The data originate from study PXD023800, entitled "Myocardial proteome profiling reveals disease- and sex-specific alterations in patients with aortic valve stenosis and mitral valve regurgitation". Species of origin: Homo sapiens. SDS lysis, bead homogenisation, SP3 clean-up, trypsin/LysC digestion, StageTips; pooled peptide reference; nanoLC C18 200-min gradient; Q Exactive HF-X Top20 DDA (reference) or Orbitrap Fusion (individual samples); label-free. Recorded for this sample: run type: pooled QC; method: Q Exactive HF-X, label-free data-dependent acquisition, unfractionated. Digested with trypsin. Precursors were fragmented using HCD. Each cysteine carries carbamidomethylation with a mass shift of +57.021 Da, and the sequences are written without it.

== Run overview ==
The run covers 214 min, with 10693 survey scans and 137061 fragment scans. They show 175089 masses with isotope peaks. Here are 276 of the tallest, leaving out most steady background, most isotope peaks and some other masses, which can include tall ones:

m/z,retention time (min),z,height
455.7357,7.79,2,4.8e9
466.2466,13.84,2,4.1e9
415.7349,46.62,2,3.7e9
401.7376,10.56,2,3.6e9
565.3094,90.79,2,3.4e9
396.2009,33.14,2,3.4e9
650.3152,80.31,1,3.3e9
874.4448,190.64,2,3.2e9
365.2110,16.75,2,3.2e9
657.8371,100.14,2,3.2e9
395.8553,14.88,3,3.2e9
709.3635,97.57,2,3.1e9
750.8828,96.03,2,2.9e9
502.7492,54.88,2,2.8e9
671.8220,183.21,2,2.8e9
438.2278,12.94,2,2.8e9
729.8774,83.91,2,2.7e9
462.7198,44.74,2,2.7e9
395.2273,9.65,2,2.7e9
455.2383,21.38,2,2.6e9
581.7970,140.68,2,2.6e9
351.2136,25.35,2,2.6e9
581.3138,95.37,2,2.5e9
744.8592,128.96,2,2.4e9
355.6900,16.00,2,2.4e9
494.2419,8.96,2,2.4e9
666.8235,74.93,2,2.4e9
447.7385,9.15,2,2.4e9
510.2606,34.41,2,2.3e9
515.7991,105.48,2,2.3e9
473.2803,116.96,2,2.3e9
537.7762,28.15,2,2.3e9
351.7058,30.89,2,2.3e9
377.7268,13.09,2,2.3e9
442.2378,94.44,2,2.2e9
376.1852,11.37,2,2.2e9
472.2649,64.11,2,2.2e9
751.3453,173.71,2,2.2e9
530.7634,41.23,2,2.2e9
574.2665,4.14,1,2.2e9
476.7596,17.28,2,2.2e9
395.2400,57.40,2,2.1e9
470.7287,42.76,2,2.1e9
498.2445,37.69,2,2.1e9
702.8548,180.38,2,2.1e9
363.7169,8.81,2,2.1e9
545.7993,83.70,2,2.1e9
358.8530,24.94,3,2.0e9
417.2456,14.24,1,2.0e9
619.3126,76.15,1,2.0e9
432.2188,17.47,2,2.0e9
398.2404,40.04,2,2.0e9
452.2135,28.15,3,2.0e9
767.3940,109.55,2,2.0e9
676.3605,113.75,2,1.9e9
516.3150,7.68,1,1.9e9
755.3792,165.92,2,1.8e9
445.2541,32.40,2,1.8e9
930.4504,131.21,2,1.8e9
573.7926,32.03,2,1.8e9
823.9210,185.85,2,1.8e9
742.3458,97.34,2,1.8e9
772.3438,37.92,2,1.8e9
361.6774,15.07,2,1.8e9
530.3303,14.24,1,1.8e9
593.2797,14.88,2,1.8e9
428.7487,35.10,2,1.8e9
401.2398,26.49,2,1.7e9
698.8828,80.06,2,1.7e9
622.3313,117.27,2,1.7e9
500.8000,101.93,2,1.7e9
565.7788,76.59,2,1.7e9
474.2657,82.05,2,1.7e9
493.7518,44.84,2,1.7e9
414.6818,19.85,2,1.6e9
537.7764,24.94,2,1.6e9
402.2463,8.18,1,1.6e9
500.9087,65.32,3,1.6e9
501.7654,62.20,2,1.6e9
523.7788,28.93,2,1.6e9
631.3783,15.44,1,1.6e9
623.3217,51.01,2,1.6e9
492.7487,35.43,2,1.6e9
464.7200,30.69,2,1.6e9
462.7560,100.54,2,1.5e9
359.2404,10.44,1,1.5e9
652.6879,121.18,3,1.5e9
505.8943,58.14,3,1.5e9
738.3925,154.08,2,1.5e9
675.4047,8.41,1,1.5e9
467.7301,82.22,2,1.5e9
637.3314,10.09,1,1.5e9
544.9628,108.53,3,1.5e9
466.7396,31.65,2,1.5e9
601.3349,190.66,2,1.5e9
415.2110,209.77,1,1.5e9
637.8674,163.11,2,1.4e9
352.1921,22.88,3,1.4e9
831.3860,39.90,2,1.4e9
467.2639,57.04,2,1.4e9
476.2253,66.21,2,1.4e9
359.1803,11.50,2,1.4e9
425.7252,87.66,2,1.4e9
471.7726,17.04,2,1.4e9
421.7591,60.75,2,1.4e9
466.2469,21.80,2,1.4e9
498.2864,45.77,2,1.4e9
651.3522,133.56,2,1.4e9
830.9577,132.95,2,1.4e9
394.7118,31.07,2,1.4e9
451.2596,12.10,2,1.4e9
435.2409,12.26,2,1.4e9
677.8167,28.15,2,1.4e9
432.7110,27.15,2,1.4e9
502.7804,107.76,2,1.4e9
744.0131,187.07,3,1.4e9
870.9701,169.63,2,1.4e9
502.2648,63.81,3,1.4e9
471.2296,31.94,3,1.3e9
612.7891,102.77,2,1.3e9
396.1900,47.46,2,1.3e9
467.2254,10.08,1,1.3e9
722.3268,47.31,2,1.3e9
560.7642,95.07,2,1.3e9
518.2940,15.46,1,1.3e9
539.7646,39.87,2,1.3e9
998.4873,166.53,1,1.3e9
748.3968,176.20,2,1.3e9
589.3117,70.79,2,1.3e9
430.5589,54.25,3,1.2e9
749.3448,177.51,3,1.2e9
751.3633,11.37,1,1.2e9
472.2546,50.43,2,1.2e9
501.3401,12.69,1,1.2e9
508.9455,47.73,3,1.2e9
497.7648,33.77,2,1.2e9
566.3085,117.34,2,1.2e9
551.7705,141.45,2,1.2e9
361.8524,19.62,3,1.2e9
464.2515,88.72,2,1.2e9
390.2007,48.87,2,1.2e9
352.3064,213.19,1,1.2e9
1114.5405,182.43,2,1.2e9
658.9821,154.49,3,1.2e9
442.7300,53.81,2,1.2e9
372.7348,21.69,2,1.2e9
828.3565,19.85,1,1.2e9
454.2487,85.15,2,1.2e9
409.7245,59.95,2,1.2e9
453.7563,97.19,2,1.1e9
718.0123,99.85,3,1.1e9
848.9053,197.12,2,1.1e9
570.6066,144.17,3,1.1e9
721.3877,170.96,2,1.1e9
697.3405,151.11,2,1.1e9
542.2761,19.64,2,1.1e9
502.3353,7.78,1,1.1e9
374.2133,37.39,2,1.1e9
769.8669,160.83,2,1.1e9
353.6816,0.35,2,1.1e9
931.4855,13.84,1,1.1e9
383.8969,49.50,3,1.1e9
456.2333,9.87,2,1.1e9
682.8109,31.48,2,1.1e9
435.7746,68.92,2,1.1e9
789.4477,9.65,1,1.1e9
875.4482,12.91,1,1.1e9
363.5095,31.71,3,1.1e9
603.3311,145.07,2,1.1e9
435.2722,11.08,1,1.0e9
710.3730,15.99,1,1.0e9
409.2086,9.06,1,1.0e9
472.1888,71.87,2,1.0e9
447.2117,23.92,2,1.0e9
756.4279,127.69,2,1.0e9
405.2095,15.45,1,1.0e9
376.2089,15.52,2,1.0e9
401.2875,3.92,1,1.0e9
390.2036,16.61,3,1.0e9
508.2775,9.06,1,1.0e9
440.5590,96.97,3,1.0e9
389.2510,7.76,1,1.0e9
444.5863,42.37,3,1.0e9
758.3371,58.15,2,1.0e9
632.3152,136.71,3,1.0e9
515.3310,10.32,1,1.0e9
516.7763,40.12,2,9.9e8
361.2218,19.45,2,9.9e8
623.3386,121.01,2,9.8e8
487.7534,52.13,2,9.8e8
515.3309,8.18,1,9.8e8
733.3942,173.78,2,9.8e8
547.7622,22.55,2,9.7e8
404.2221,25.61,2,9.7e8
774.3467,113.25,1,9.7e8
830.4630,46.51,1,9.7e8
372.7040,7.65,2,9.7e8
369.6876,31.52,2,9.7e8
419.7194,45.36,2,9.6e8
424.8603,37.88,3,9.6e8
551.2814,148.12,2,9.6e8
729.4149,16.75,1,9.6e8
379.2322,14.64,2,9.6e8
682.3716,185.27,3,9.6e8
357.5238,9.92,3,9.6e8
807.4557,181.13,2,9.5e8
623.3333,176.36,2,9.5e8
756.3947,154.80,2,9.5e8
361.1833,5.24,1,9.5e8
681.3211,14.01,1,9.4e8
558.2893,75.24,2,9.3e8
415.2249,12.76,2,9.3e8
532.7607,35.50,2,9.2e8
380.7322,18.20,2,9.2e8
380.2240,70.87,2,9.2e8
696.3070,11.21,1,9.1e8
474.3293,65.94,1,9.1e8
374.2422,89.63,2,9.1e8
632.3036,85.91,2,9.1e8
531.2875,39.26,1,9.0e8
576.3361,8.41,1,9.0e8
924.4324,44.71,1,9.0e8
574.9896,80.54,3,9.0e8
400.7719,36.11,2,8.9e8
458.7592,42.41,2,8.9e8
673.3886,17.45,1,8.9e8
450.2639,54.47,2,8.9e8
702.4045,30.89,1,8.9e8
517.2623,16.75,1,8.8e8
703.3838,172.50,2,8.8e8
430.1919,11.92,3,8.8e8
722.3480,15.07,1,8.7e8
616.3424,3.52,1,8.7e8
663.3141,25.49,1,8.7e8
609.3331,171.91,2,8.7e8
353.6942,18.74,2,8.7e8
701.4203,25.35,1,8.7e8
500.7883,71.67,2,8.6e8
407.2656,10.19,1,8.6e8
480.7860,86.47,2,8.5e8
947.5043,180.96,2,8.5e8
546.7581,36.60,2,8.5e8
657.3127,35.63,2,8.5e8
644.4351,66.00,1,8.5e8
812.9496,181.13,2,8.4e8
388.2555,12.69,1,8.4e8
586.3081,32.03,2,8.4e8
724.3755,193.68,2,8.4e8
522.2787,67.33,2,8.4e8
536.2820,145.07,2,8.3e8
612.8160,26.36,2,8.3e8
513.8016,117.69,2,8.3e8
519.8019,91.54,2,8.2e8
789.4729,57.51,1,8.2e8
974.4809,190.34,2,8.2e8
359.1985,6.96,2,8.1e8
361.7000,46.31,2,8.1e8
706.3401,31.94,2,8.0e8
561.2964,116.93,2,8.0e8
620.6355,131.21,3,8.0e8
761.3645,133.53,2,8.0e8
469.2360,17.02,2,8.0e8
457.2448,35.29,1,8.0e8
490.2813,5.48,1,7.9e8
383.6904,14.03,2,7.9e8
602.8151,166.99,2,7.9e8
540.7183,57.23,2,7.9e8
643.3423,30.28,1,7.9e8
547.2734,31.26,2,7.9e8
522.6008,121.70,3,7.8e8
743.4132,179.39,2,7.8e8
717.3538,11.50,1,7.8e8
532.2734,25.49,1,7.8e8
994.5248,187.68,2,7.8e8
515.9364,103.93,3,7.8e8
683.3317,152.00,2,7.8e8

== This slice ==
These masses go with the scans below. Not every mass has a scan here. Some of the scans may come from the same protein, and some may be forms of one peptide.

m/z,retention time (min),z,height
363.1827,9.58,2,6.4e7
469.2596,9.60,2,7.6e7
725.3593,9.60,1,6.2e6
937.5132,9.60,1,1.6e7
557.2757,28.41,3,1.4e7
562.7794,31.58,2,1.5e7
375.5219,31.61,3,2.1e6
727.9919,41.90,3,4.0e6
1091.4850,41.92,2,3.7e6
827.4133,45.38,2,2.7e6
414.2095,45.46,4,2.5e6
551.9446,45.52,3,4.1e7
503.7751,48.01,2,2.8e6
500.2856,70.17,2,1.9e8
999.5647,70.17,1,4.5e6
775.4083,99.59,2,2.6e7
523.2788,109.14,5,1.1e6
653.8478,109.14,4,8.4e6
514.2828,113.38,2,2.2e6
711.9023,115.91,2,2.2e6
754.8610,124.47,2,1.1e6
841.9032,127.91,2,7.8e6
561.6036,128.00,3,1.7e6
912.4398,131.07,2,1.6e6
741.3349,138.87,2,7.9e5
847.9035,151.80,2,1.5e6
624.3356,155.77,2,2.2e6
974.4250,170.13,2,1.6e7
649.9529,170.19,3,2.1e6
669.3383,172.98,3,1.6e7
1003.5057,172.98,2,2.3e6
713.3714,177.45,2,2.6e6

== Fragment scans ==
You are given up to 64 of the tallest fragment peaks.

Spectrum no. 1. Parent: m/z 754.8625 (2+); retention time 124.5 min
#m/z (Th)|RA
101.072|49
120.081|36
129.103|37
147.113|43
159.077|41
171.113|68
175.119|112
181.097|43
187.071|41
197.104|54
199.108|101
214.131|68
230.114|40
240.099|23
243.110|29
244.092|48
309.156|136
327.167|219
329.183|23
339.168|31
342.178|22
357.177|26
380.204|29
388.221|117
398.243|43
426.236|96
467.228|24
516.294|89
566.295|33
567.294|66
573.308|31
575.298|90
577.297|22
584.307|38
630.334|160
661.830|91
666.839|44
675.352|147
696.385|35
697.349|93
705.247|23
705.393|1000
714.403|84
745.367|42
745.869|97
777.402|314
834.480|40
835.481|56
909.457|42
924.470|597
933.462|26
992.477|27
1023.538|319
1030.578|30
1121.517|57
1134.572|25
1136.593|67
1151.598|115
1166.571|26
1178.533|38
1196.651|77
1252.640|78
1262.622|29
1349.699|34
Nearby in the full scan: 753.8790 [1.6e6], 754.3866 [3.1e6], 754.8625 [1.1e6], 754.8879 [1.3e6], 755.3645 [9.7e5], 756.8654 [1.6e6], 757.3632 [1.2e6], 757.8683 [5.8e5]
Best match: DAGEGGLSLAVEGPSK plus a sodium ion in place of a proton (+21.982 Da), site not determined - tentative, 40%
Peak assignments: 129.103: y1-H2O | 147.113: y1 | 159.077: a2 | 187.071: b2 | 244.092: b3 | 388.221: y4 | 661.830: y14²⁺ | 697.349: y15²⁺ | 745.869: precursor-H2O²⁺ | 909.457: y9 | 1121.517: b12 | 1136.593: y12 | 1178.533: b13

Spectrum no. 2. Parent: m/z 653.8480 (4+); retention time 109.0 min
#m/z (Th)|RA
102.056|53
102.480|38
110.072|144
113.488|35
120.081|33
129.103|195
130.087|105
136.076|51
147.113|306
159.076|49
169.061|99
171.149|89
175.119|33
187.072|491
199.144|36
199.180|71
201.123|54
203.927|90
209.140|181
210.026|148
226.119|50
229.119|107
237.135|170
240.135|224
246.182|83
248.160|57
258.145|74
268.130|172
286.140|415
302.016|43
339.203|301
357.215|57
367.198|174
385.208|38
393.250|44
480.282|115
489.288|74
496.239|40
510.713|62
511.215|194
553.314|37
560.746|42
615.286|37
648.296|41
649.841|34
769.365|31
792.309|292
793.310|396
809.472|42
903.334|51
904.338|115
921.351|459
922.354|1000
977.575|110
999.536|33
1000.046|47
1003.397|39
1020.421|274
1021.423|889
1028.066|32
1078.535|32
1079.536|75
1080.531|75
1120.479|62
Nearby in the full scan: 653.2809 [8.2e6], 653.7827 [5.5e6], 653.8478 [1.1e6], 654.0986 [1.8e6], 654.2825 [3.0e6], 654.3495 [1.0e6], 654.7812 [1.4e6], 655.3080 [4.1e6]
Best match: HVSAYGPGLSHGMVNKPATFTIVTK - fairly confident, 90%
Peak assignments: 110.072: imm(H) | 120.081: imm(F) | 129.103: y1-H2O | 130.087: y1-NH3 | 136.076: imm(Y) | 147.113: y1 | 209.140: a2 | 237.135: b2 | 248.160: y2 | 480.282: y9-H2O²⁺ | 489.288: y9²⁺ | 615.286: b6 | 769.365: b8 | 809.472: y7 | 977.575: y9 | 999.536: y19²⁺ | 1000.046: y19²⁺ M+1 | 1028.066: y20²⁺

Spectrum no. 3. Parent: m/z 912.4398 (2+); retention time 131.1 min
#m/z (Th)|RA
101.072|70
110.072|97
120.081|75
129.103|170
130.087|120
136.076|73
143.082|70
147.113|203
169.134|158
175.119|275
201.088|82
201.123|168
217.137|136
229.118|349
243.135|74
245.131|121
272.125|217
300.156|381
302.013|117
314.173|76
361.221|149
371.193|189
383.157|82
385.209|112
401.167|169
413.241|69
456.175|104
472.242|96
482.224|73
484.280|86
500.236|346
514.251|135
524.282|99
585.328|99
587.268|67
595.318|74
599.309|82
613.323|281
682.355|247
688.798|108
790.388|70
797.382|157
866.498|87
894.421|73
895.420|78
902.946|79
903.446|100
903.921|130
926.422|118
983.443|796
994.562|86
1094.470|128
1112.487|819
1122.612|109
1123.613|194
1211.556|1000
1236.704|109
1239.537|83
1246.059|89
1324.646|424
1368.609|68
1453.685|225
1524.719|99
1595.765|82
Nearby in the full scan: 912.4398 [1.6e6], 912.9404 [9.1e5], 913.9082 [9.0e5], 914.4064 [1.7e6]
Best match: VEAAEIVEGEDSAYSVR - confident, 99%
Peak assignments: 136.076: imm(Y) | 143.082: int AA | 175.119: y1 | 201.088: int EA | 201.123: a2 | 229.118: b2 | 243.135: int EI | 272.125: int EAA | 300.156: b3 | 314.173: int AEI | 361.221: y3 | 371.193: b4 | 385.209: int AAEI | 401.167: int EAAE | 413.241: int AEIV | 472.242: a5 | 482.224: b5-H2O | 500.236: b5 | 524.282: y4 | 585.328: a6 | 595.318: y5 | 613.323: b6 | 682.355: y6 | 797.382: y7 | 903.921: precursor-NH3²⁺ | 926.422: y8 | 983.443: y9 | 1094.470: y10-H2O | 1112.487: y10 | 1211.556: y11 | 1324.646: y12 | 1453.685: y13 | 1524.719: y14 | 1595.765: y15

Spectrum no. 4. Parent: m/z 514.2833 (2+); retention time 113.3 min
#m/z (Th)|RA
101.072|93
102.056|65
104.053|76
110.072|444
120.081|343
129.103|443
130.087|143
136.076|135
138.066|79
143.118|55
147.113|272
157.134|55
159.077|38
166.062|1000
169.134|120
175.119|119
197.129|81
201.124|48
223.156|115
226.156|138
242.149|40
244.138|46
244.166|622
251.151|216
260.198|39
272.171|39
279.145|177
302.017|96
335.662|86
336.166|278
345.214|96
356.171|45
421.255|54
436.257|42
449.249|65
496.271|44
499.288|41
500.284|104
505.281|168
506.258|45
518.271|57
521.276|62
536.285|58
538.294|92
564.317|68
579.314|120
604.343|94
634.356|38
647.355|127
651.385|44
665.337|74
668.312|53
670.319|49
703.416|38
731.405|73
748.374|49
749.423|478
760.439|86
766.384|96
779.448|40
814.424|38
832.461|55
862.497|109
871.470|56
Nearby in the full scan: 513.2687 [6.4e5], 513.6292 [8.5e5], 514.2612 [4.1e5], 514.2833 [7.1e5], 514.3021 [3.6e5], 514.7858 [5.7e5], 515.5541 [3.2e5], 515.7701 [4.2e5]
Best match: [Formyl]-HIGISFTPK - fairly confident, 90%
Peak assignments: 110.072: imm(H) | 120.081: imm(F) | 129.103: y1-H2O | 130.087: y1-NH3 | 138.066: a1 | 147.113: y1 | 166.062: b1 | 201.124: int IS | 226.156: y2-H2O | 244.166: y2 | 251.151: a2 | 279.145: b2 | 336.166: b3 | 345.214: y3 | 421.255: a4 | 449.249: b4 | 505.281: precursor-H2O²⁺ | 518.271: b5-H2O | 536.285: b5 | 579.314: y5 | 665.337: b6-H2O | 731.405: y7-H2O | 749.423: y7 | 766.384: b7-H2O | 862.497: y8

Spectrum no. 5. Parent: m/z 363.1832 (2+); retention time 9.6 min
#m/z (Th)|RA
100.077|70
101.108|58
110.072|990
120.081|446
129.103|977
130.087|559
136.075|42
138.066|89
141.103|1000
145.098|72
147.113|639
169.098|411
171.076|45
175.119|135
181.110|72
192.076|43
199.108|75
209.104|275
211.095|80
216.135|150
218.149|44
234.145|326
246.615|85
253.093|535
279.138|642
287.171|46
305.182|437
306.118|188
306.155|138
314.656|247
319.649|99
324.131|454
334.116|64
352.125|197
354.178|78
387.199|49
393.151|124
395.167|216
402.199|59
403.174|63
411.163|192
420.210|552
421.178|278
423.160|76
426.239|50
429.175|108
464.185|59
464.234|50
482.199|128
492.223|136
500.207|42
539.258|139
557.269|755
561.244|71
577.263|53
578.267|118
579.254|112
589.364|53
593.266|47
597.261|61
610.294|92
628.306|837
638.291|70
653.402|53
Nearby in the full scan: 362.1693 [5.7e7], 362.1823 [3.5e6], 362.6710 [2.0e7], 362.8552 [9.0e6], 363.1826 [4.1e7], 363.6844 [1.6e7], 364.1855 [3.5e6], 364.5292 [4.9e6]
Best match: PAHDASK - confident, 99%
Peak assignments: 101.108: imm(K) | 110.072: imm(H) | 129.103: y1-H2O | 130.087: y1-NH3 | 141.103: a2 | 147.113: y1 | 169.098: b2 | 181.110: int AH-CO | 209.104: int AH | 211.095: b4²⁺ | 216.135: y2-H2O | 234.145: y2 | 246.615: b5²⁺ | 253.093: int HD | 279.138: y5²⁺ | 287.171: y3-H2O | 305.182: y3 | 306.155: b3 | 314.656: y6²⁺ | 324.131: int AHD | 354.178: precursor-H2O²⁺ | 395.167: int AHDA | 402.199: y4-H2O | 403.174: b4-H2O | 411.163: int HDAS | 420.210: y4 | 492.223: b5 | 539.258: y5-H2O | 557.269: y5 | 561.244: b6-H2O | 579.254: b6 | 610.294: y6-H2O | 628.306: y6

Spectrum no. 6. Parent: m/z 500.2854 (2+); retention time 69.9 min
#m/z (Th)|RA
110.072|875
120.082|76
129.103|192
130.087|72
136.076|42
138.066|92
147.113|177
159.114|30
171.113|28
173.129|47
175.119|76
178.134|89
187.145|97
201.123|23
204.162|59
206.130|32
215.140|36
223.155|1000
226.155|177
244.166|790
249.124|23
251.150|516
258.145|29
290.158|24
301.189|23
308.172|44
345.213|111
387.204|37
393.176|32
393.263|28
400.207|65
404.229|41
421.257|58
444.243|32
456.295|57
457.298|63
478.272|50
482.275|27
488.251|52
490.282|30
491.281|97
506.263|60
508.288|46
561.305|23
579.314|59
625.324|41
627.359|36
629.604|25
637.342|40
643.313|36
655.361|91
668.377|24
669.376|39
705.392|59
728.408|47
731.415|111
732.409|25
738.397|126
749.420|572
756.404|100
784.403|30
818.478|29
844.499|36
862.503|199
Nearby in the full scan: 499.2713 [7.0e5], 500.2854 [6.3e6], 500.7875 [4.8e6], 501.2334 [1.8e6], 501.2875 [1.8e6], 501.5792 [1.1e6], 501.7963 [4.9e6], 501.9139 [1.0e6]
Compared with scan 4, the neutral mass is about 28.00 Da lighter. Recurring here: scan 4's y1, y2, y3, y5, y7 and y8. Moved by the same mass: that scan's b2 to 251.150, b3 to 308.172, b4 to 421.257, b5 to 508.288.
Best match: HIGISFTPK - confident, 99%
Peak assignments: 110.072: imm(H) | 120.082: imm(F) | 129.103: y1-H2O | 130.087: y1-NH3 | 147.113: y1 | 171.113: int IG | 173.129: int IS-CO | 201.123: int IS | 223.155: a2 | 226.155: y2-H2O | 244.166: y2 | 249.124: int FT | 251.150: b2 | 258.145: int GIS | 290.158: y5²⁺ | 308.172: b3 | 345.213: y3 | 393.263: a4 | 421.257: b4 | 490.282: b5-H2O | 491.281: precursor-H2O²⁺ | 508.288: b5 | 561.305: y5-H2O | 579.314: y5 | 627.359: a6 | 637.342: b6-H2O | 655.361: b6 | 728.408: a7 | 731.415: y7-H2O | 738.397: b7-H2O | 749.420: y7 | 756.404: b7 | 844.499: y8-H2O | 862.503: y8

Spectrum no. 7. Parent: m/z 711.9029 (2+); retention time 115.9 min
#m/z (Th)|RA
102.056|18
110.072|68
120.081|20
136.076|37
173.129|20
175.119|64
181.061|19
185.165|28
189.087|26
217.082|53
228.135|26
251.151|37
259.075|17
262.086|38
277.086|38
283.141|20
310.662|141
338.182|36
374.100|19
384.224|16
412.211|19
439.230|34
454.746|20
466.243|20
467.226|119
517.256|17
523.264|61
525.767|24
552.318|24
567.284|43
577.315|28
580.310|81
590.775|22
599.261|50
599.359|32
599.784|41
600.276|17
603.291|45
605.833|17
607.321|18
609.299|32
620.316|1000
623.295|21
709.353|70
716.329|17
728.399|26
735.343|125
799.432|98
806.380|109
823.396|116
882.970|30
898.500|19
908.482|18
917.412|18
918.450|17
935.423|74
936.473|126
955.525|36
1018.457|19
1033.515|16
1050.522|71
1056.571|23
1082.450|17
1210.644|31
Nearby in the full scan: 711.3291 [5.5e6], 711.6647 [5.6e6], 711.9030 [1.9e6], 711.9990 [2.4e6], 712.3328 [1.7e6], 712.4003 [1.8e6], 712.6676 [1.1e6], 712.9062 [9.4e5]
Best match: VLGPTGVAEPVEVR - fairly confident, 90%
Peak assignments: 102.056: imm(E) | 175.119: y1 | 185.165: a2 | 577.315: y11²⁺ | 728.399: y6 | 799.432: y7 | 898.500: y8 | 955.525: y9 | 1056.571: y10 | 1210.644: y12

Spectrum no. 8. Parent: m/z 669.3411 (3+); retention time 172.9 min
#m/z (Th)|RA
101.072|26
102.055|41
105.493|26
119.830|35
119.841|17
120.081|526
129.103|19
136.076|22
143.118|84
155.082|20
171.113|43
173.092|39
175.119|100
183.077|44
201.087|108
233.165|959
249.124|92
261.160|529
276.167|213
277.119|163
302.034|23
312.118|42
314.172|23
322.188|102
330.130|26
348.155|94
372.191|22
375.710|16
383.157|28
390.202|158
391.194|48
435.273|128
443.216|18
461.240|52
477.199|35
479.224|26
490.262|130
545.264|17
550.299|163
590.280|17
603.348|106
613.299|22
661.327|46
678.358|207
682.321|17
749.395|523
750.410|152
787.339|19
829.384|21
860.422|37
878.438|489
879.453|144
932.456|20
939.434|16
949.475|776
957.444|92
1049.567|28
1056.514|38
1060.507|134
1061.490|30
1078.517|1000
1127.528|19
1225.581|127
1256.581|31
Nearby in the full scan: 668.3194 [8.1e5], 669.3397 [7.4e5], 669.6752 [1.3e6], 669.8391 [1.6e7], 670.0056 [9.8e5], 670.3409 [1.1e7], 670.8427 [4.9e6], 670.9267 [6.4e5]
Best match: GLSEGHTFQVAEFIVDTR - confident, 99%
Peak assignments: 101.072: imm(Q) | 102.055: imm(E) | 120.081: imm(F) | 143.118: a2 | 171.113: b2 | 175.119: y1 | 276.167: y2 | 348.155: int AEF | 372.191: int EFI-H2O | 375.710: y6²⁺ | 390.202: int EFI | 391.194: y3 | 461.240: int AEFI | 479.224: b9²⁺ | 490.262: y4 | 603.348: y5 | 682.321: b7 | 750.410: y6 | 829.384: b8 | 879.453: y7 | 939.434: b9-H2O | 957.444: b9 | 1049.567: y9 | 1056.514: b10 | 1256.581: b12

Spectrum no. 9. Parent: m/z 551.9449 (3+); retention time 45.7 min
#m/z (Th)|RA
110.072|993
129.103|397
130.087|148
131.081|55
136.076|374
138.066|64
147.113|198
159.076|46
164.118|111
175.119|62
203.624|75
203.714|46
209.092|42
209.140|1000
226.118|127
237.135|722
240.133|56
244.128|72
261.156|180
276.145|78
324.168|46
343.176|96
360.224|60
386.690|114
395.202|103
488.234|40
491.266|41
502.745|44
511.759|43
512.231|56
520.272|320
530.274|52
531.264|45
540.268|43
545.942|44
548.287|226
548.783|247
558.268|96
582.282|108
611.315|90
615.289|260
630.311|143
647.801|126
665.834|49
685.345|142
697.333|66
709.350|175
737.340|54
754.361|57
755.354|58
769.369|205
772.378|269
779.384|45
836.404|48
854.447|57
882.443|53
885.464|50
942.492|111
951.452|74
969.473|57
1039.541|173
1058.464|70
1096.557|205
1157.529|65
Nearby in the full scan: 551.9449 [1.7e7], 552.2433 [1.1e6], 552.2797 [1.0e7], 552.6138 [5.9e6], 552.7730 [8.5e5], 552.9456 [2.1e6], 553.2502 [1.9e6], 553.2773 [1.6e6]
Compared with scan 2, the neutral mass is about 958.55 Da lighter. The peaks in common include scan 2's b2, b6, b8 and y1. Moved by the same mass, divided by the ion's charge: that scan's y19²⁺ to 520.272 (y10²⁺ here), y20²⁺ to 548.783 (y11²⁺ here).
Best match: HVSAYGPGLSHGMVNK - confident, 99%
Peak assignments: 110.072: imm(H) | 129.103: y1-H2O | 130.087: y1-NH3 | 131.081: y2²⁺ | 136.076: imm(Y) | 147.113: y1 | 159.076: int SA | 209.140: a2 | 237.135: b2 | 244.128: y2-NH3 | 261.156: y2 | 324.168: b3 | 343.176: y6²⁺ | 360.224: y3 | 386.690: y7²⁺ | 395.202: b4 | 491.266: y4 | 511.759: y10-NH3²⁺ | 520.272: y10²⁺ | 530.274: a5 | 531.264: y5-NH3 | 540.268: y11-NH3²⁺ | 545.942: precursor-H2O³⁺ | 548.287: y5 | 548.783: y11²⁺ | 558.268: b5 | 582.282: b12²⁺ | 615.289: b6 | 630.311: y12²⁺ | 647.801: b13²⁺ | 665.834: y13²⁺ | 685.345: y6 | 697.333: b14²⁺ | 709.350: y14²⁺ | 754.361: b15²⁺ | 755.354: y7-NH3 | 769.369: b8 | 772.378: y7 | 854.447: a9 | 882.443: b9 | 885.464: y8 | 942.492: y9 | 969.473: b10 | 1039.541: y10 | 1096.557: y11

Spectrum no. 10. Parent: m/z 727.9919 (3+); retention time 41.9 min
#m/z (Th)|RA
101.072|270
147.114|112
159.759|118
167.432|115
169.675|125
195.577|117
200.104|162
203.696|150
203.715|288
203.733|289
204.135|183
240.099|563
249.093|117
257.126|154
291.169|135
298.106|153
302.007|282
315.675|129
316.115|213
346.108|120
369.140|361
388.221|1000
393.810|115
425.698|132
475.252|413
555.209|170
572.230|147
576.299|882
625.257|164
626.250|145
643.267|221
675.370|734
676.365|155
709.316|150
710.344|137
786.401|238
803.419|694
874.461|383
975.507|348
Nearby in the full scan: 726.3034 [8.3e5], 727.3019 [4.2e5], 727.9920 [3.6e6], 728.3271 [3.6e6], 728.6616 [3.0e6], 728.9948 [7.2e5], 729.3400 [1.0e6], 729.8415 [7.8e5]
Best match: QQEGEASSQDM[Oxidation]TAQVTSPSGK - confident, 99%
Peak assignments: 101.072: a1 | 147.114: y1 | 200.104: int AQ | 204.135: y2 | 240.099: b2-NH3 | 249.093: int M[Oxidation]T | 257.126: b2 | 291.169: y3 | 298.106: int EGE-H2O | 316.115: int EGE | 369.140: b3-NH3 | 388.221: y4 | 475.252: y5 | 555.209: b5-NH3 | 572.230: b5 | 576.299: y6 | 625.257: b6-H2O | 626.250: b6-NH3 | 643.267: b6 | 675.370: y7 | 786.401: y8-NH3 | 803.419: y8 | 874.461: y9 | 975.507: y10

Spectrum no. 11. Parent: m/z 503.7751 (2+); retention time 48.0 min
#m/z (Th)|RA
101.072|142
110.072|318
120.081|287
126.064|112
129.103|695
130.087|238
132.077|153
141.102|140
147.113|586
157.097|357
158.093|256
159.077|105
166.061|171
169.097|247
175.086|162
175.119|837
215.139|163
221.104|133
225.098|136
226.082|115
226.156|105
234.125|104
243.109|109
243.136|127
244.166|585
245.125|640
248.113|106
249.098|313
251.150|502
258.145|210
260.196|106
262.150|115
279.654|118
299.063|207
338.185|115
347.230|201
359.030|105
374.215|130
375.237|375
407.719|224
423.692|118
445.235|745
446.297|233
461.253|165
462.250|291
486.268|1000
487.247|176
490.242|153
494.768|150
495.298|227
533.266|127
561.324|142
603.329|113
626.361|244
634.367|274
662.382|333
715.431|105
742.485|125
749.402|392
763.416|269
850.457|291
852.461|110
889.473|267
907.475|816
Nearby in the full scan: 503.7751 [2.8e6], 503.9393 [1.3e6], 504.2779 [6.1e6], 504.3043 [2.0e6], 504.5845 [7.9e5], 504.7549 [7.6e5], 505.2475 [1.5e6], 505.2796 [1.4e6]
Best match: VGTSTDVSLK - confident, 99%
Peak assignments: 129.103: a2 | 130.087: y1-NH3 | 147.113: y1 | 157.097: b2 | 258.145: b3 | 260.196: y2 | 347.230: y3 | 445.235: y9-H2O²⁺ | 446.297: y4 | 494.768: precursor-H2O²⁺ | 561.324: y5 | 662.382: y6 | 749.402: y7 | 850.457: y8 | 889.473: y9-H2O | 907.475: y9

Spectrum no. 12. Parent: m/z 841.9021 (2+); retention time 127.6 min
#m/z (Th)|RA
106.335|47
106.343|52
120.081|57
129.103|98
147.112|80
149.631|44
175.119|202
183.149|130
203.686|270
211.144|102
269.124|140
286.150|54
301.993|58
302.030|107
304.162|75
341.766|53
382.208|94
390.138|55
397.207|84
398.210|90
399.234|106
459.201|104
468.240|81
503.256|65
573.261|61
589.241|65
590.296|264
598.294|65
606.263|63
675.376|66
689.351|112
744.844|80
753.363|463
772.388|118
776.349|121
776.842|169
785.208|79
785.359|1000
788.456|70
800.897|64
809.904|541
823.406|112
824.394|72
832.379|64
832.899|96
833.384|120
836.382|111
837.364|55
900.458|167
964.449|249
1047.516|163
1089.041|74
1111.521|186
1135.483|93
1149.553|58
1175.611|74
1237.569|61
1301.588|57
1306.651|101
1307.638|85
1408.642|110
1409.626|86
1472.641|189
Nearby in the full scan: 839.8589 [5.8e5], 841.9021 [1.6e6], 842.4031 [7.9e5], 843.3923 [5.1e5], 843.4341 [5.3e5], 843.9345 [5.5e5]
Best match: IPGNW[Trp->Kynurenin]FQM[Oxidation]VSAQER - fairly confident, 90%
Peak assignments: 120.081: imm(F) | 175.119: y1 | 183.149: a2 | 211.144: b2 | 269.124: int PGN | 286.150: y2-H2O | 304.162: y2 | 382.208: b4 | 459.201: int PGNW[Trp->Kynurenin] | 503.256: y4 | 573.261: y5-NH3 | 590.296: y5 | 606.263: int PGNW[Trp->Kynurenin]F | 689.351: y6 | 753.363: y13-CH4SO²⁺ | 772.388: y7-CH4SO | 776.349: y13-H2O²⁺ | 776.842: y13-NH3²⁺ | 785.359: y13²⁺ | 809.904: precursor-CH4SO²⁺ | 832.899: precursor-H2O²⁺ | 833.384: precursor-NH3²⁺ | 836.382: y7 | 900.458: y8-CH4SO | 964.449: y8 | 1047.516: y9-CH4SO | 1111.521: y9 | 1301.588: y10 | 1472.641: y12

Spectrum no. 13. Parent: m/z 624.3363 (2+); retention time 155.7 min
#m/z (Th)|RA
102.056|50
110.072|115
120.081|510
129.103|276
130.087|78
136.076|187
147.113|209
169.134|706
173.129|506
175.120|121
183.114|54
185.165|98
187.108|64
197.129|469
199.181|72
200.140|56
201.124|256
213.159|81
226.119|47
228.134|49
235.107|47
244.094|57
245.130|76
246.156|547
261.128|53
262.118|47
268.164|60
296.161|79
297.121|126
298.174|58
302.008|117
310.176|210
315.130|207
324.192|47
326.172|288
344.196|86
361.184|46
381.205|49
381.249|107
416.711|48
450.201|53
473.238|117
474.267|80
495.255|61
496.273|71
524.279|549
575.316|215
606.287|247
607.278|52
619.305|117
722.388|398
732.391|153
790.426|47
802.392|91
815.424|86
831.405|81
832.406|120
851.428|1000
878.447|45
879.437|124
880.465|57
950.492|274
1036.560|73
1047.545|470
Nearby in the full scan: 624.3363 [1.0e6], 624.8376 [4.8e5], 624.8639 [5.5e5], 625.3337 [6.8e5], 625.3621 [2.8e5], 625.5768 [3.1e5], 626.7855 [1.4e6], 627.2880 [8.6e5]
Best match: SLPVEFTIDAR - confident, 99%
Peak assignments: 102.056: imm(E) | 120.081: imm(F) | 169.134: int PV-CO | 173.129: a2 | 175.120: y1 | 183.114: b2-H2O | 197.129: int PV | 201.124: b2 | 246.156: y2 | 298.174: b3 | 326.172: int PVE | 361.184: y3 | 473.238: int PVEF | 474.267: y4 | 524.279: y9²⁺ | 575.316: y5 | 722.388: y6 | 851.428: y7 | 950.492: y8 | 1047.545: y9

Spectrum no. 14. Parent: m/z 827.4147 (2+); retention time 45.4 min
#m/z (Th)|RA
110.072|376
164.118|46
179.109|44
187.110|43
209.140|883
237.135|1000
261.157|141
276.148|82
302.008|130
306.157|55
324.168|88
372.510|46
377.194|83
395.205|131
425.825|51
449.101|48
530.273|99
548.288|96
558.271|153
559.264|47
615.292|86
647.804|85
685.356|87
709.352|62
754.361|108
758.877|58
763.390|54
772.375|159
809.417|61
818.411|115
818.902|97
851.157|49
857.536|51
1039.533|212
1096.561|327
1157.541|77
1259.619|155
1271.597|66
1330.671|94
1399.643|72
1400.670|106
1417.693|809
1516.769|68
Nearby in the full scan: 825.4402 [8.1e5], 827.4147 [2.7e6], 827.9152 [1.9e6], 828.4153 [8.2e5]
The same neutral mass as scan 9, in a different charge state and at about the same time. Shared peaks include scan 9's b15²⁺, y2, y5, y6, y7, y10, y11 and y14²⁺.
Best match: HVSAYGPGLSHGMVNK - confident, 99%
Peak assignments: 110.072: imm(H) | 187.110: int VS | 209.140: a2 | 237.135: b2 | 261.157: y2 | 306.157: b3-H2O | 324.168: b3 | 377.194: b4-H2O | 395.205: b4 | 530.273: a5 | 548.288: y5 | 558.271: b5 | 615.292: b6 | 647.804: b13²⁺ | 685.356: y6 | 709.352: y14²⁺ | 754.361: b15²⁺ | 758.877: y15²⁺ | 772.375: y7 | 818.411: precursor-H2O²⁺ | 818.902: precursor-NH3²⁺ | 1039.533: y10 | 1096.561: y11 | 1259.619: y12 | 1330.671: y13 | 1400.670: y14-NH3 | 1417.693: y14 | 1516.769: y15

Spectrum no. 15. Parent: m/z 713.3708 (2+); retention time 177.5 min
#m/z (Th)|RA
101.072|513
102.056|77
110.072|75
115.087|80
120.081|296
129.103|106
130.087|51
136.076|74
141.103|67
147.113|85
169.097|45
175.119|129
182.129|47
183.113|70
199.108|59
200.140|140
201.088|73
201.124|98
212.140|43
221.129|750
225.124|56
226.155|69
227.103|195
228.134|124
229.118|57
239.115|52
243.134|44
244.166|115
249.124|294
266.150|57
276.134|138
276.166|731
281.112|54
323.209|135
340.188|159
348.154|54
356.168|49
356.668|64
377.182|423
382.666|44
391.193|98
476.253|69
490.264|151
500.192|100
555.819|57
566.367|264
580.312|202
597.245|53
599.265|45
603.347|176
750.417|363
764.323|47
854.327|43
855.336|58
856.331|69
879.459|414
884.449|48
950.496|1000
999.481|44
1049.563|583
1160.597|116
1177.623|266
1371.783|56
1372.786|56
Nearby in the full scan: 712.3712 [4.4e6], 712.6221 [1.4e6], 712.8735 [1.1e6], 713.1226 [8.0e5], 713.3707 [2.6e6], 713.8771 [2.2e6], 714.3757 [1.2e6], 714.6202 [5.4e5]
Relative to scan 8, the neutral mass is about 580.27 Da lighter. The peaks in common include that scan's y1, y2, y3, y4, y5, y6, y7 and y9.
Best match: TFQVAEFIVDTR - confident, 99%
Peak assignments: 101.072: imm(Q) | 102.056: imm(E) | 120.081: imm(F) | 175.119: y1 | 200.140: int QV-CO | 201.088: int AE | 221.129: a2 | 228.134: int QV | 249.124: b2 | 276.134: int FQ | 276.166: y2 | 348.154: int AEF | 377.182: b3 | 391.193: y3 | 476.253: b4 | 490.264: y4 | 580.312: y10-H2O²⁺ | 603.347: y5 | 750.417: y6 | 879.459: y7 | 950.496: y8 | 1049.563: y9 | 1160.597: y10-NH3 | 1177.623: y10

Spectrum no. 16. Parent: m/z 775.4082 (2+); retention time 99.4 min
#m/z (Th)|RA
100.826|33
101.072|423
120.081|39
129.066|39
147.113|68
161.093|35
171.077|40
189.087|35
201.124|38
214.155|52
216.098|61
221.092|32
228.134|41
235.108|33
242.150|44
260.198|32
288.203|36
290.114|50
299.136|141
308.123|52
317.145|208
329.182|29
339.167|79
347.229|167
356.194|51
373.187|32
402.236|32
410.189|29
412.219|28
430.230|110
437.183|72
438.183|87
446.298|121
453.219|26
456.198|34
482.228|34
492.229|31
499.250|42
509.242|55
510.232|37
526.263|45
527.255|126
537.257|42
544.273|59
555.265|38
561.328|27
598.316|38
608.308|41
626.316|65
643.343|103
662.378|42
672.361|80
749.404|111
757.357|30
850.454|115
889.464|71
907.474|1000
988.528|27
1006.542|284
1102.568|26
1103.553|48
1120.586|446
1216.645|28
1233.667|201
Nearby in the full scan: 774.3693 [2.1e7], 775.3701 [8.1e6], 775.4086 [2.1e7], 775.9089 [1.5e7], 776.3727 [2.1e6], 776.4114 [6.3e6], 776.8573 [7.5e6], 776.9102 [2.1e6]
Against scan 11, this peptide measures about 543.27 Da heavier. Recurring here: that scan's y2, y3, y4, y5, y6, y7, y8 and y9.
Best match: TSQLNVGTSTDVSLK - confident, 99%
Peak assignments: 101.072: imm(Q) | 147.113: y1 | 161.093: a2 | 171.077: b2-H2O | 189.087: b2 | 201.124: int SL | 214.155: int QL-CO | 216.098: int SQ | 228.134: int LN | 242.150: int QL | 260.198: y2 | 299.136: b3-H2O | 317.145: b3 | 329.182: int SQL | 347.229: y3 | 356.194: int QLN | 402.236: a4 | 412.219: b4-H2O | 430.230: b4 | 446.298: y4 | 526.263: b5-H2O | 544.273: b5 | 561.328: y5 | 626.316: b6-NH3 | 643.343: b6 | 662.378: y6 | 672.361: y13-H2O²⁺ | 749.404: y7 | 850.454: y8 | 889.464: y9-H2O | 907.474: y9 | 988.528: y10-H2O | 1006.542: y10 | 1102.568: y11-H2O | 1103.553: y11-NH3 | 1120.586: y11 | 1216.645: y12-NH3 | 1233.667: y12

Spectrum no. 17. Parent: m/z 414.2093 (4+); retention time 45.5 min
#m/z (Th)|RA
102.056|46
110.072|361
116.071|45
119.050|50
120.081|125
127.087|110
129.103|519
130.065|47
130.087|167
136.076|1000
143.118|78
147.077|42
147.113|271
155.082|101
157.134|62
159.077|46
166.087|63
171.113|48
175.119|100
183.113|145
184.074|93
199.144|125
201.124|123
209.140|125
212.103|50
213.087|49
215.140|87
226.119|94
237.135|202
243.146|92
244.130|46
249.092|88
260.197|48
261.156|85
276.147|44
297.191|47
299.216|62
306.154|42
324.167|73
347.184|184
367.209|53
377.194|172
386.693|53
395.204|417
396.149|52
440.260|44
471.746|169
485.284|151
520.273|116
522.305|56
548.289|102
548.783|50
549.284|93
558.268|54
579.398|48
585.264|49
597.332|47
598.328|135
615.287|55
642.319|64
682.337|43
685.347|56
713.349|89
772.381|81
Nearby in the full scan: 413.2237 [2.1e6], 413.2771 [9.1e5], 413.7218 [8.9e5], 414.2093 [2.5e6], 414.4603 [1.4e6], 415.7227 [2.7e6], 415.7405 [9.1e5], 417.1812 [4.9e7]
Same neutral mass as scan 9, in a different charge state and at about the same time. Recurring here: that scan's y1, y2, y5, y6, y7, y7²⁺, y10²⁺ and y11²⁺.
Best match: HVSAYGPGLSHGMVNK - confident, 99%
Peak assignments: 110.072: imm(H) | 127.087: int GP-CO | 129.103: y1-H2O | 130.087: y1-NH3 | 136.076: imm(Y) | 143.118: int GL-CO | 147.113: y1 | 155.082: int GP | 159.077: int SA | 171.113: int GL | 183.113: int LS-H2O | 201.124: int LS | 209.140: a2 | 212.103: int GPG | 237.135: b2 | 243.146: y2-H2O | 244.130: y2-NH3 | 261.156: y2 | 306.154: b3-H2O | 324.167: b3 | 347.184: y10³⁺ | 367.209: a4 | 377.194: b4-H2O | 386.693: y7²⁺ | 395.204: b4 | 471.746: y9²⁺ | 520.273: y10²⁺ | 548.289: y5 | 548.783: y11²⁺ | 558.268: b5 | 615.287: b6 | 685.347: y6 | 772.381: y7

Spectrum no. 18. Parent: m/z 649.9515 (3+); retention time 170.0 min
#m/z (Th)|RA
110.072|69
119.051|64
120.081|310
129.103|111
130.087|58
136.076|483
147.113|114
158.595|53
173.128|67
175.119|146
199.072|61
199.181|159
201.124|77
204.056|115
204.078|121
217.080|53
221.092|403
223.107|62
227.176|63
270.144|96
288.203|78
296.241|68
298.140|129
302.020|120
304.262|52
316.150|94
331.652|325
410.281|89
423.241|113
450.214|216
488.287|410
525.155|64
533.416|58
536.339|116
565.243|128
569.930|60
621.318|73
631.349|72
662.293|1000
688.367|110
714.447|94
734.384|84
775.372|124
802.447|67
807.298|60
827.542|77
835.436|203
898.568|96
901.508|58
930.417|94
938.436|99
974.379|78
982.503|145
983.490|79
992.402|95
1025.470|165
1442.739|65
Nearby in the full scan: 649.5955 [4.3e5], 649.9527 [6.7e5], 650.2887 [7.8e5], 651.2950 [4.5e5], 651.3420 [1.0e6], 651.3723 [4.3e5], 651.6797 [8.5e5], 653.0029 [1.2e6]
Best match: DNGDGTYTVSYLPDMSGR - fairly confident, 90%
Peak assignments: 136.076: imm(Y) | 175.119: y1 | 331.652: y6²⁺ | 450.214: y4 | 565.243: y5 | 662.293: y6 | 775.372: y7 | 938.436: y8 | 992.402: b10-H2O | 1025.470: y9

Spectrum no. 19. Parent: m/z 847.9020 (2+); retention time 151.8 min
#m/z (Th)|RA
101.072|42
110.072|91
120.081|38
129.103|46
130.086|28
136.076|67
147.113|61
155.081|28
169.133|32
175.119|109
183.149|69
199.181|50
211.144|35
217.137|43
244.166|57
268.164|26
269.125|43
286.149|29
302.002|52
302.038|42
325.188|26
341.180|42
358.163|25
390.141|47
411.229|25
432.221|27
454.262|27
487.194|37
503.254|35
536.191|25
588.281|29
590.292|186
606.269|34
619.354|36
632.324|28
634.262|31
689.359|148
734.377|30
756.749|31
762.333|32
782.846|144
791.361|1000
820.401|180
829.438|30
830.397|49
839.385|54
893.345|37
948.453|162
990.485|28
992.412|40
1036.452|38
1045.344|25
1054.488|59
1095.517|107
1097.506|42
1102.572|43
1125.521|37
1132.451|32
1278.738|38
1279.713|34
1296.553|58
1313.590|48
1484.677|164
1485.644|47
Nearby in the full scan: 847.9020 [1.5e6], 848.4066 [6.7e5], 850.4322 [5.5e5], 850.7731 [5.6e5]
Relative to scan 12, the neutral mass is about 12.00 Da heavier. Recurring here: that scan's b2, y1, y4, y5 and y6. Shifted by that mass, divided by the ion's charge: scan 12's y10 to 1313.590, y13²⁺ to 791.361.
Best match: IPGNW[Dioxidation]FQMVSAQER - fairly confident, 90%
Peak assignments: 101.072: imm(Q) | 120.081: imm(F) | 155.081: int PG | 175.119: y1 | 183.149: a2 | 211.144: b2 | 268.164: b3 | 269.125: int PGN | 286.149: y2-H2O | 390.141: int GNW[Dioxidation] | 432.221: y3 | 487.194: int PGNW[Dioxidation] | 503.254: y4 | 590.292: y5 | 634.262: int PGNW[Dioxidation]F | 689.359: y6 | 782.846: y13-NH3²⁺ | 791.361: y13²⁺ | 820.401: y7 | 839.385: precursor-NH3²⁺ | 948.453: y8 | 1095.517: y9 | 1296.553: y10-NH3 | 1313.590: y10 | 1484.677: y12

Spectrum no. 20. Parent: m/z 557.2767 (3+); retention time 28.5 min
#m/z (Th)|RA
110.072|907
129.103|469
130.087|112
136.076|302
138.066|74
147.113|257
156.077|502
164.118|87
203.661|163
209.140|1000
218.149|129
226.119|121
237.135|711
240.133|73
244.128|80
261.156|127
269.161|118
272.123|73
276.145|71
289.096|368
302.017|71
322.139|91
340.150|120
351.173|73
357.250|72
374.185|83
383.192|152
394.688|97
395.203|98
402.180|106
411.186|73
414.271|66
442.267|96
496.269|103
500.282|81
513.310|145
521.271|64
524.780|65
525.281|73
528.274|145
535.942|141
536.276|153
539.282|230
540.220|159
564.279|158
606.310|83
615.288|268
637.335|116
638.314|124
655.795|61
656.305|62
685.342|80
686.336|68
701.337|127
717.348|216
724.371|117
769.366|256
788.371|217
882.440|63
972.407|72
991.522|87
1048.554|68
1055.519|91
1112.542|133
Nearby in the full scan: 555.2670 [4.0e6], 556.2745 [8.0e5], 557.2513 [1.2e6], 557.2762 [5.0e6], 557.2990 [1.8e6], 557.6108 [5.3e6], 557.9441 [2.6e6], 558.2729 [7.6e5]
Compared with scan 14, this peptide measures about 15.99 Da heavier. The peaks in common include that scan's b2, b4, b6 and y2. Moved by the same mass, divided by the ion's charge: scan 14's b13²⁺ to 655.795, y5 to 564.279, y6 to 701.337, y7 to 788.371, y10 to 1055.519.
Best match: HVSAYGPGLSHGM[Oxidation]VNK - confident, 99%
Peak assignments: 110.072: imm(H) | 129.103: y1-H2O | 130.087: y1-NH3 | 136.076: imm(Y) | 147.113: y1 | 209.140: a2 | 237.135: b2 | 244.128: y2-NH3 | 261.156: y2 | 322.139: int SAY | 351.173: y6²⁺ | 394.688: y7²⁺ | 395.203: b4 | 496.269: y10-CH4SO²⁺ | 500.282: y5-CH4SO | 528.274: y10²⁺ | 535.942: precursor-CH4SO³⁺ | 536.276: precursor-CH4SO³⁺ M+1 | 564.279: y5 | 606.310: y12-CH4SO²⁺ | 615.288: b6 | 638.314: y12²⁺ | 655.795: b13²⁺ | 685.342: y14-CH4SO²⁺ | 701.337: y6 | 717.348: y14²⁺ | 724.371: y7-CH4SO | 769.366: b8 | 788.371: y7 | 882.440: b9 | 1048.554: y11-CH4SO | 1055.519: y10 | 1112.542: y11

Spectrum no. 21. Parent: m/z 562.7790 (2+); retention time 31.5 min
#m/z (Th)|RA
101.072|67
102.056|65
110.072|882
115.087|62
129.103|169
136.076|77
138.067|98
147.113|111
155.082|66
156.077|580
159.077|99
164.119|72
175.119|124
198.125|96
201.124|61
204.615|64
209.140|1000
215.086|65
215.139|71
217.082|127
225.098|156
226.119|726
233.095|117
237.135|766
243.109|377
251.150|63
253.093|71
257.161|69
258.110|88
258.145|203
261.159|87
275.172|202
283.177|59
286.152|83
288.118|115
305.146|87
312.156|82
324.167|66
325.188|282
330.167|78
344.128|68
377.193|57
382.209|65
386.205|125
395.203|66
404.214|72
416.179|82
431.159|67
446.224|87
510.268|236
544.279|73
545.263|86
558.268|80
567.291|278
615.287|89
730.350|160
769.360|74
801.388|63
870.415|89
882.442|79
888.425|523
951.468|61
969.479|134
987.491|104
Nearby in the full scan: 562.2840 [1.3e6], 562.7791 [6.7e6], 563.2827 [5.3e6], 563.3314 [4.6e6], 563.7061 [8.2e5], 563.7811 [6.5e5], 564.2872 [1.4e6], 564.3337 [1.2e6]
Relative to scan 17, the neutral mass is about 529.26 Da lighter. Shared peaks include scan 17's b2, b3, b4, b5 and b6. Shifted by that mass: that scan's y6 to 156.077 (y1 here), y7 to 243.109 (y2 here).
Best match: HVSAYGPGLSH - confident, 99%
Peak assignments: 110.072: imm(H) | 136.076: imm(Y) | 138.067: y1-H2O | 155.082: int GP | 156.077: y1 | 159.077: int SA | 201.124: int LS | 209.140: a2 | 225.098: y2-H2O | 237.135: b2 | 243.109: y2 | 258.145: int VSA | 324.167: b3 | 325.188: int GPGL | 377.193: b4-H2O | 395.203: b4 | 510.268: y5 | 558.268: b5 | 567.291: y6 | 615.287: b6 | 730.350: y7 | 769.360: b8 | 801.388: y8 | 870.415: y9-H2O | 882.442: b9 | 888.425: y9 | 951.468: b10-H2O | 969.479: b10 | 987.491: y10

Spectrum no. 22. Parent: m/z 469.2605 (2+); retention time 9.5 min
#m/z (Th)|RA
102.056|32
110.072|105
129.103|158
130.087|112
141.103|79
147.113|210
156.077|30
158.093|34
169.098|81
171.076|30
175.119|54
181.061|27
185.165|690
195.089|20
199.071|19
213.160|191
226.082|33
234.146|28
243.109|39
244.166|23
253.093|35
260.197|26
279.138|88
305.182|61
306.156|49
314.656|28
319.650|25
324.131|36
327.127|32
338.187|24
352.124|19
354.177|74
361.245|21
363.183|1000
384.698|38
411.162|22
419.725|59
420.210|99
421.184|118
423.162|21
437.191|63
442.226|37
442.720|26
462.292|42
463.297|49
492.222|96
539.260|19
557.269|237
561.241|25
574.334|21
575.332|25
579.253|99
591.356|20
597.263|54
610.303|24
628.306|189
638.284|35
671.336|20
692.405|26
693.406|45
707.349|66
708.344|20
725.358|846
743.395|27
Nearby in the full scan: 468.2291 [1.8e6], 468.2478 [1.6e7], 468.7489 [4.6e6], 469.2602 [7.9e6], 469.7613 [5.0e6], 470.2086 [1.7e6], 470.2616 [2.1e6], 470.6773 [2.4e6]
Compared with scan 5, the neutral mass is about 212.15 Da heavier. The two peak together, so the shorter may have broken off the longer in the ion source. Shared peaks include that scan's y1, y2, y3, y4, y5, y5²⁺, y6 and y6²⁺.
Best match: VLPAHDASK - confident, 99%
Peak assignments: 110.072: imm(H) | 129.103: y1-H2O | 130.087: y1-NH3 | 141.103: int PA-CO | 147.113: y1 | 169.098: int PA | 185.165: a2 | 213.160: b2 | 234.146: y2 | 253.093: int HD | 279.138: y5²⁺ | 305.182: y3 | 306.156: int PAH | 314.656: y6²⁺ | 324.131: int AHD | 354.177: y7-H2O²⁺ | 363.183: y7²⁺ | 411.162: int HDAS | 419.725: y8²⁺ | 420.210: y4 | 421.184: int PAHD | 492.222: int PAHDA | 539.260: y5-H2O | 557.269: y5 | 579.253: int PAHDAS | 628.306: y6 | 707.349: y7-H2O | 725.358: y7

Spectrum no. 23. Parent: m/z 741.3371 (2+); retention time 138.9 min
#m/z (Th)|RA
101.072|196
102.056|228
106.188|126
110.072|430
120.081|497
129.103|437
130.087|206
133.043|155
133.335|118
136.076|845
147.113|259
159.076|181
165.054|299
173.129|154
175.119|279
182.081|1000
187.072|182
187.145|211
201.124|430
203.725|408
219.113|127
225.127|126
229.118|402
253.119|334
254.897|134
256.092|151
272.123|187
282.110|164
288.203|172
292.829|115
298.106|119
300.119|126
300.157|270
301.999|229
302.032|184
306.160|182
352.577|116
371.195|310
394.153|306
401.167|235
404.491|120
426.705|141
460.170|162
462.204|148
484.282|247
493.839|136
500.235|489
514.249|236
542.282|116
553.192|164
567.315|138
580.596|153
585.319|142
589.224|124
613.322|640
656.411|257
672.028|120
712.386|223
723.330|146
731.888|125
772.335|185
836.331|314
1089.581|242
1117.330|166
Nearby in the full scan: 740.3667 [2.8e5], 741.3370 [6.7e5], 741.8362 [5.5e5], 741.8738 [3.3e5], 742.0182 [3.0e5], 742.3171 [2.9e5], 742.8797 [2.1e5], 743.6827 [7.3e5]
Relative to scan 3, this peptide measures about 342.21 Da lighter. Recurring here: scan 3's b2, b3, b4, b5 and b6. Moved by the same mass: scan 3's y4 to 182.081 (y1 here), y5 to 253.119 (y2 here).
Best match: VEAAEIVEGEDSAY - confident, 99%
Peak assignments: 102.056: imm(E) | 136.076: imm(Y) | 182.081: y1 | 201.124: a2 | 229.118: b2 | 253.119: y2 | 272.123: int EAA | 300.157: b3 | 371.195: b4 | 401.167: int EAAE | 500.235: b5 | 613.322: b6 | 712.386: b7

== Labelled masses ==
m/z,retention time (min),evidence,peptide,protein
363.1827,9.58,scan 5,PAHDASK,FLNC
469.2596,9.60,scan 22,VLPAHDASK,FLNC
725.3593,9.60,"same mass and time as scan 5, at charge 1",PAHDASK,FLNC
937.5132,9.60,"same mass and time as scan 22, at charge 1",VLPAHDASK,FLNC
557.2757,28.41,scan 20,HVSAYGPGLSHGM[Oxidation]VNK,FLNC
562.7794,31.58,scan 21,HVSAYGPGLSH,FLNC
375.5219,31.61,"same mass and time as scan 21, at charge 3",HVSAYGPGLSH,FLNC
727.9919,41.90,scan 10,QQEGEASSQDM[Oxidation]TAQVTSPSGK,FLNC
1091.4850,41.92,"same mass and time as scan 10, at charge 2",QQEGEASSQDM[Oxidation]TAQVTSPSGK,FLNC
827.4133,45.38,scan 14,HVSAYGPGLSHGMVNK,FLNC
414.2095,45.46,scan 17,HVSAYGPGLSHGMVNK,FLNC
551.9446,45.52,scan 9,HVSAYGPGLSHGMVNK,FLNC
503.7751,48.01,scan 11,VGTSTDVSLK,FLNC
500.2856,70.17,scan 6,HIGISFTPK,FLNC
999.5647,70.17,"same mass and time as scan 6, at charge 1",HIGISFTPK,FLNC
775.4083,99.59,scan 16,TSQLNVGTSTDVSLK,FLNC
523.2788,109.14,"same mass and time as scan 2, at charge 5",HVSAYGPGLSHGMVNKPATFTIVTK,FLNC
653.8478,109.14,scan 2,HVSAYGPGLSHGMVNKPATFTIVTK,FLNC
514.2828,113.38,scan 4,[Formyl]-HIGISFTPK,FLNC
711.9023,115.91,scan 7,VLGPTGVAEPVEVR,FLNC
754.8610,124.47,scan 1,"DAGEGGLSLAVEGPSK plus a sodium ion in place of a proton (+21.982 Da), site not determined (only a guess)","FLNC, if the peptide is right"
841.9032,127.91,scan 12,IPGNW[Trp->Kynurenin]FQM[Oxidation]VSAQER,FLNC
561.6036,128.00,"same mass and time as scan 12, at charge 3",IPGNW[Trp->Kynurenin]FQM[Oxidation]VSAQER,FLNC
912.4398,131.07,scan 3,VEAAEIVEGEDSAYSVR,FLNC
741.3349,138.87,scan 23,VEAAEIVEGEDSAY,FLNC
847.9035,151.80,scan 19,IPGNW[Dioxidation]FQMVSAQER,FLNC
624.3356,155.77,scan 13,SLPVEFTIDAR,FLNC
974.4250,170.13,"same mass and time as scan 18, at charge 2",DNGDGTYTVSYLPDMSGR,FLNC
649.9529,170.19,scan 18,DNGDGTYTVSYLPDMSGR,FLNC
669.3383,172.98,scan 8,GLSEGHTFQVAEFIVDTR,FLNC
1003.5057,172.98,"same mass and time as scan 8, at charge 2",GLSEGHTFQVAEFIVDTR,FLNC
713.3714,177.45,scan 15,TFQVAEFIVDTR,FLNC

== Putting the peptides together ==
- Scans 2, 3, 4, 5, 6, 7, 8, 9, 10, 11, 12, 13, 14, 15, 16, 17, 18, 19, 20, 21, 22 and 23: 17 peptides of Filamin-C (FLNC, Q14315). These scans cover residues 1481-1494, 1533-1541, 1557-1567, 1592-1609, 1861-1885, 1954-1968, 2000-2008, 2050-2067, 2160-2173 and 2240-2277 of its 2725 residues. Scan 1 may belong here too.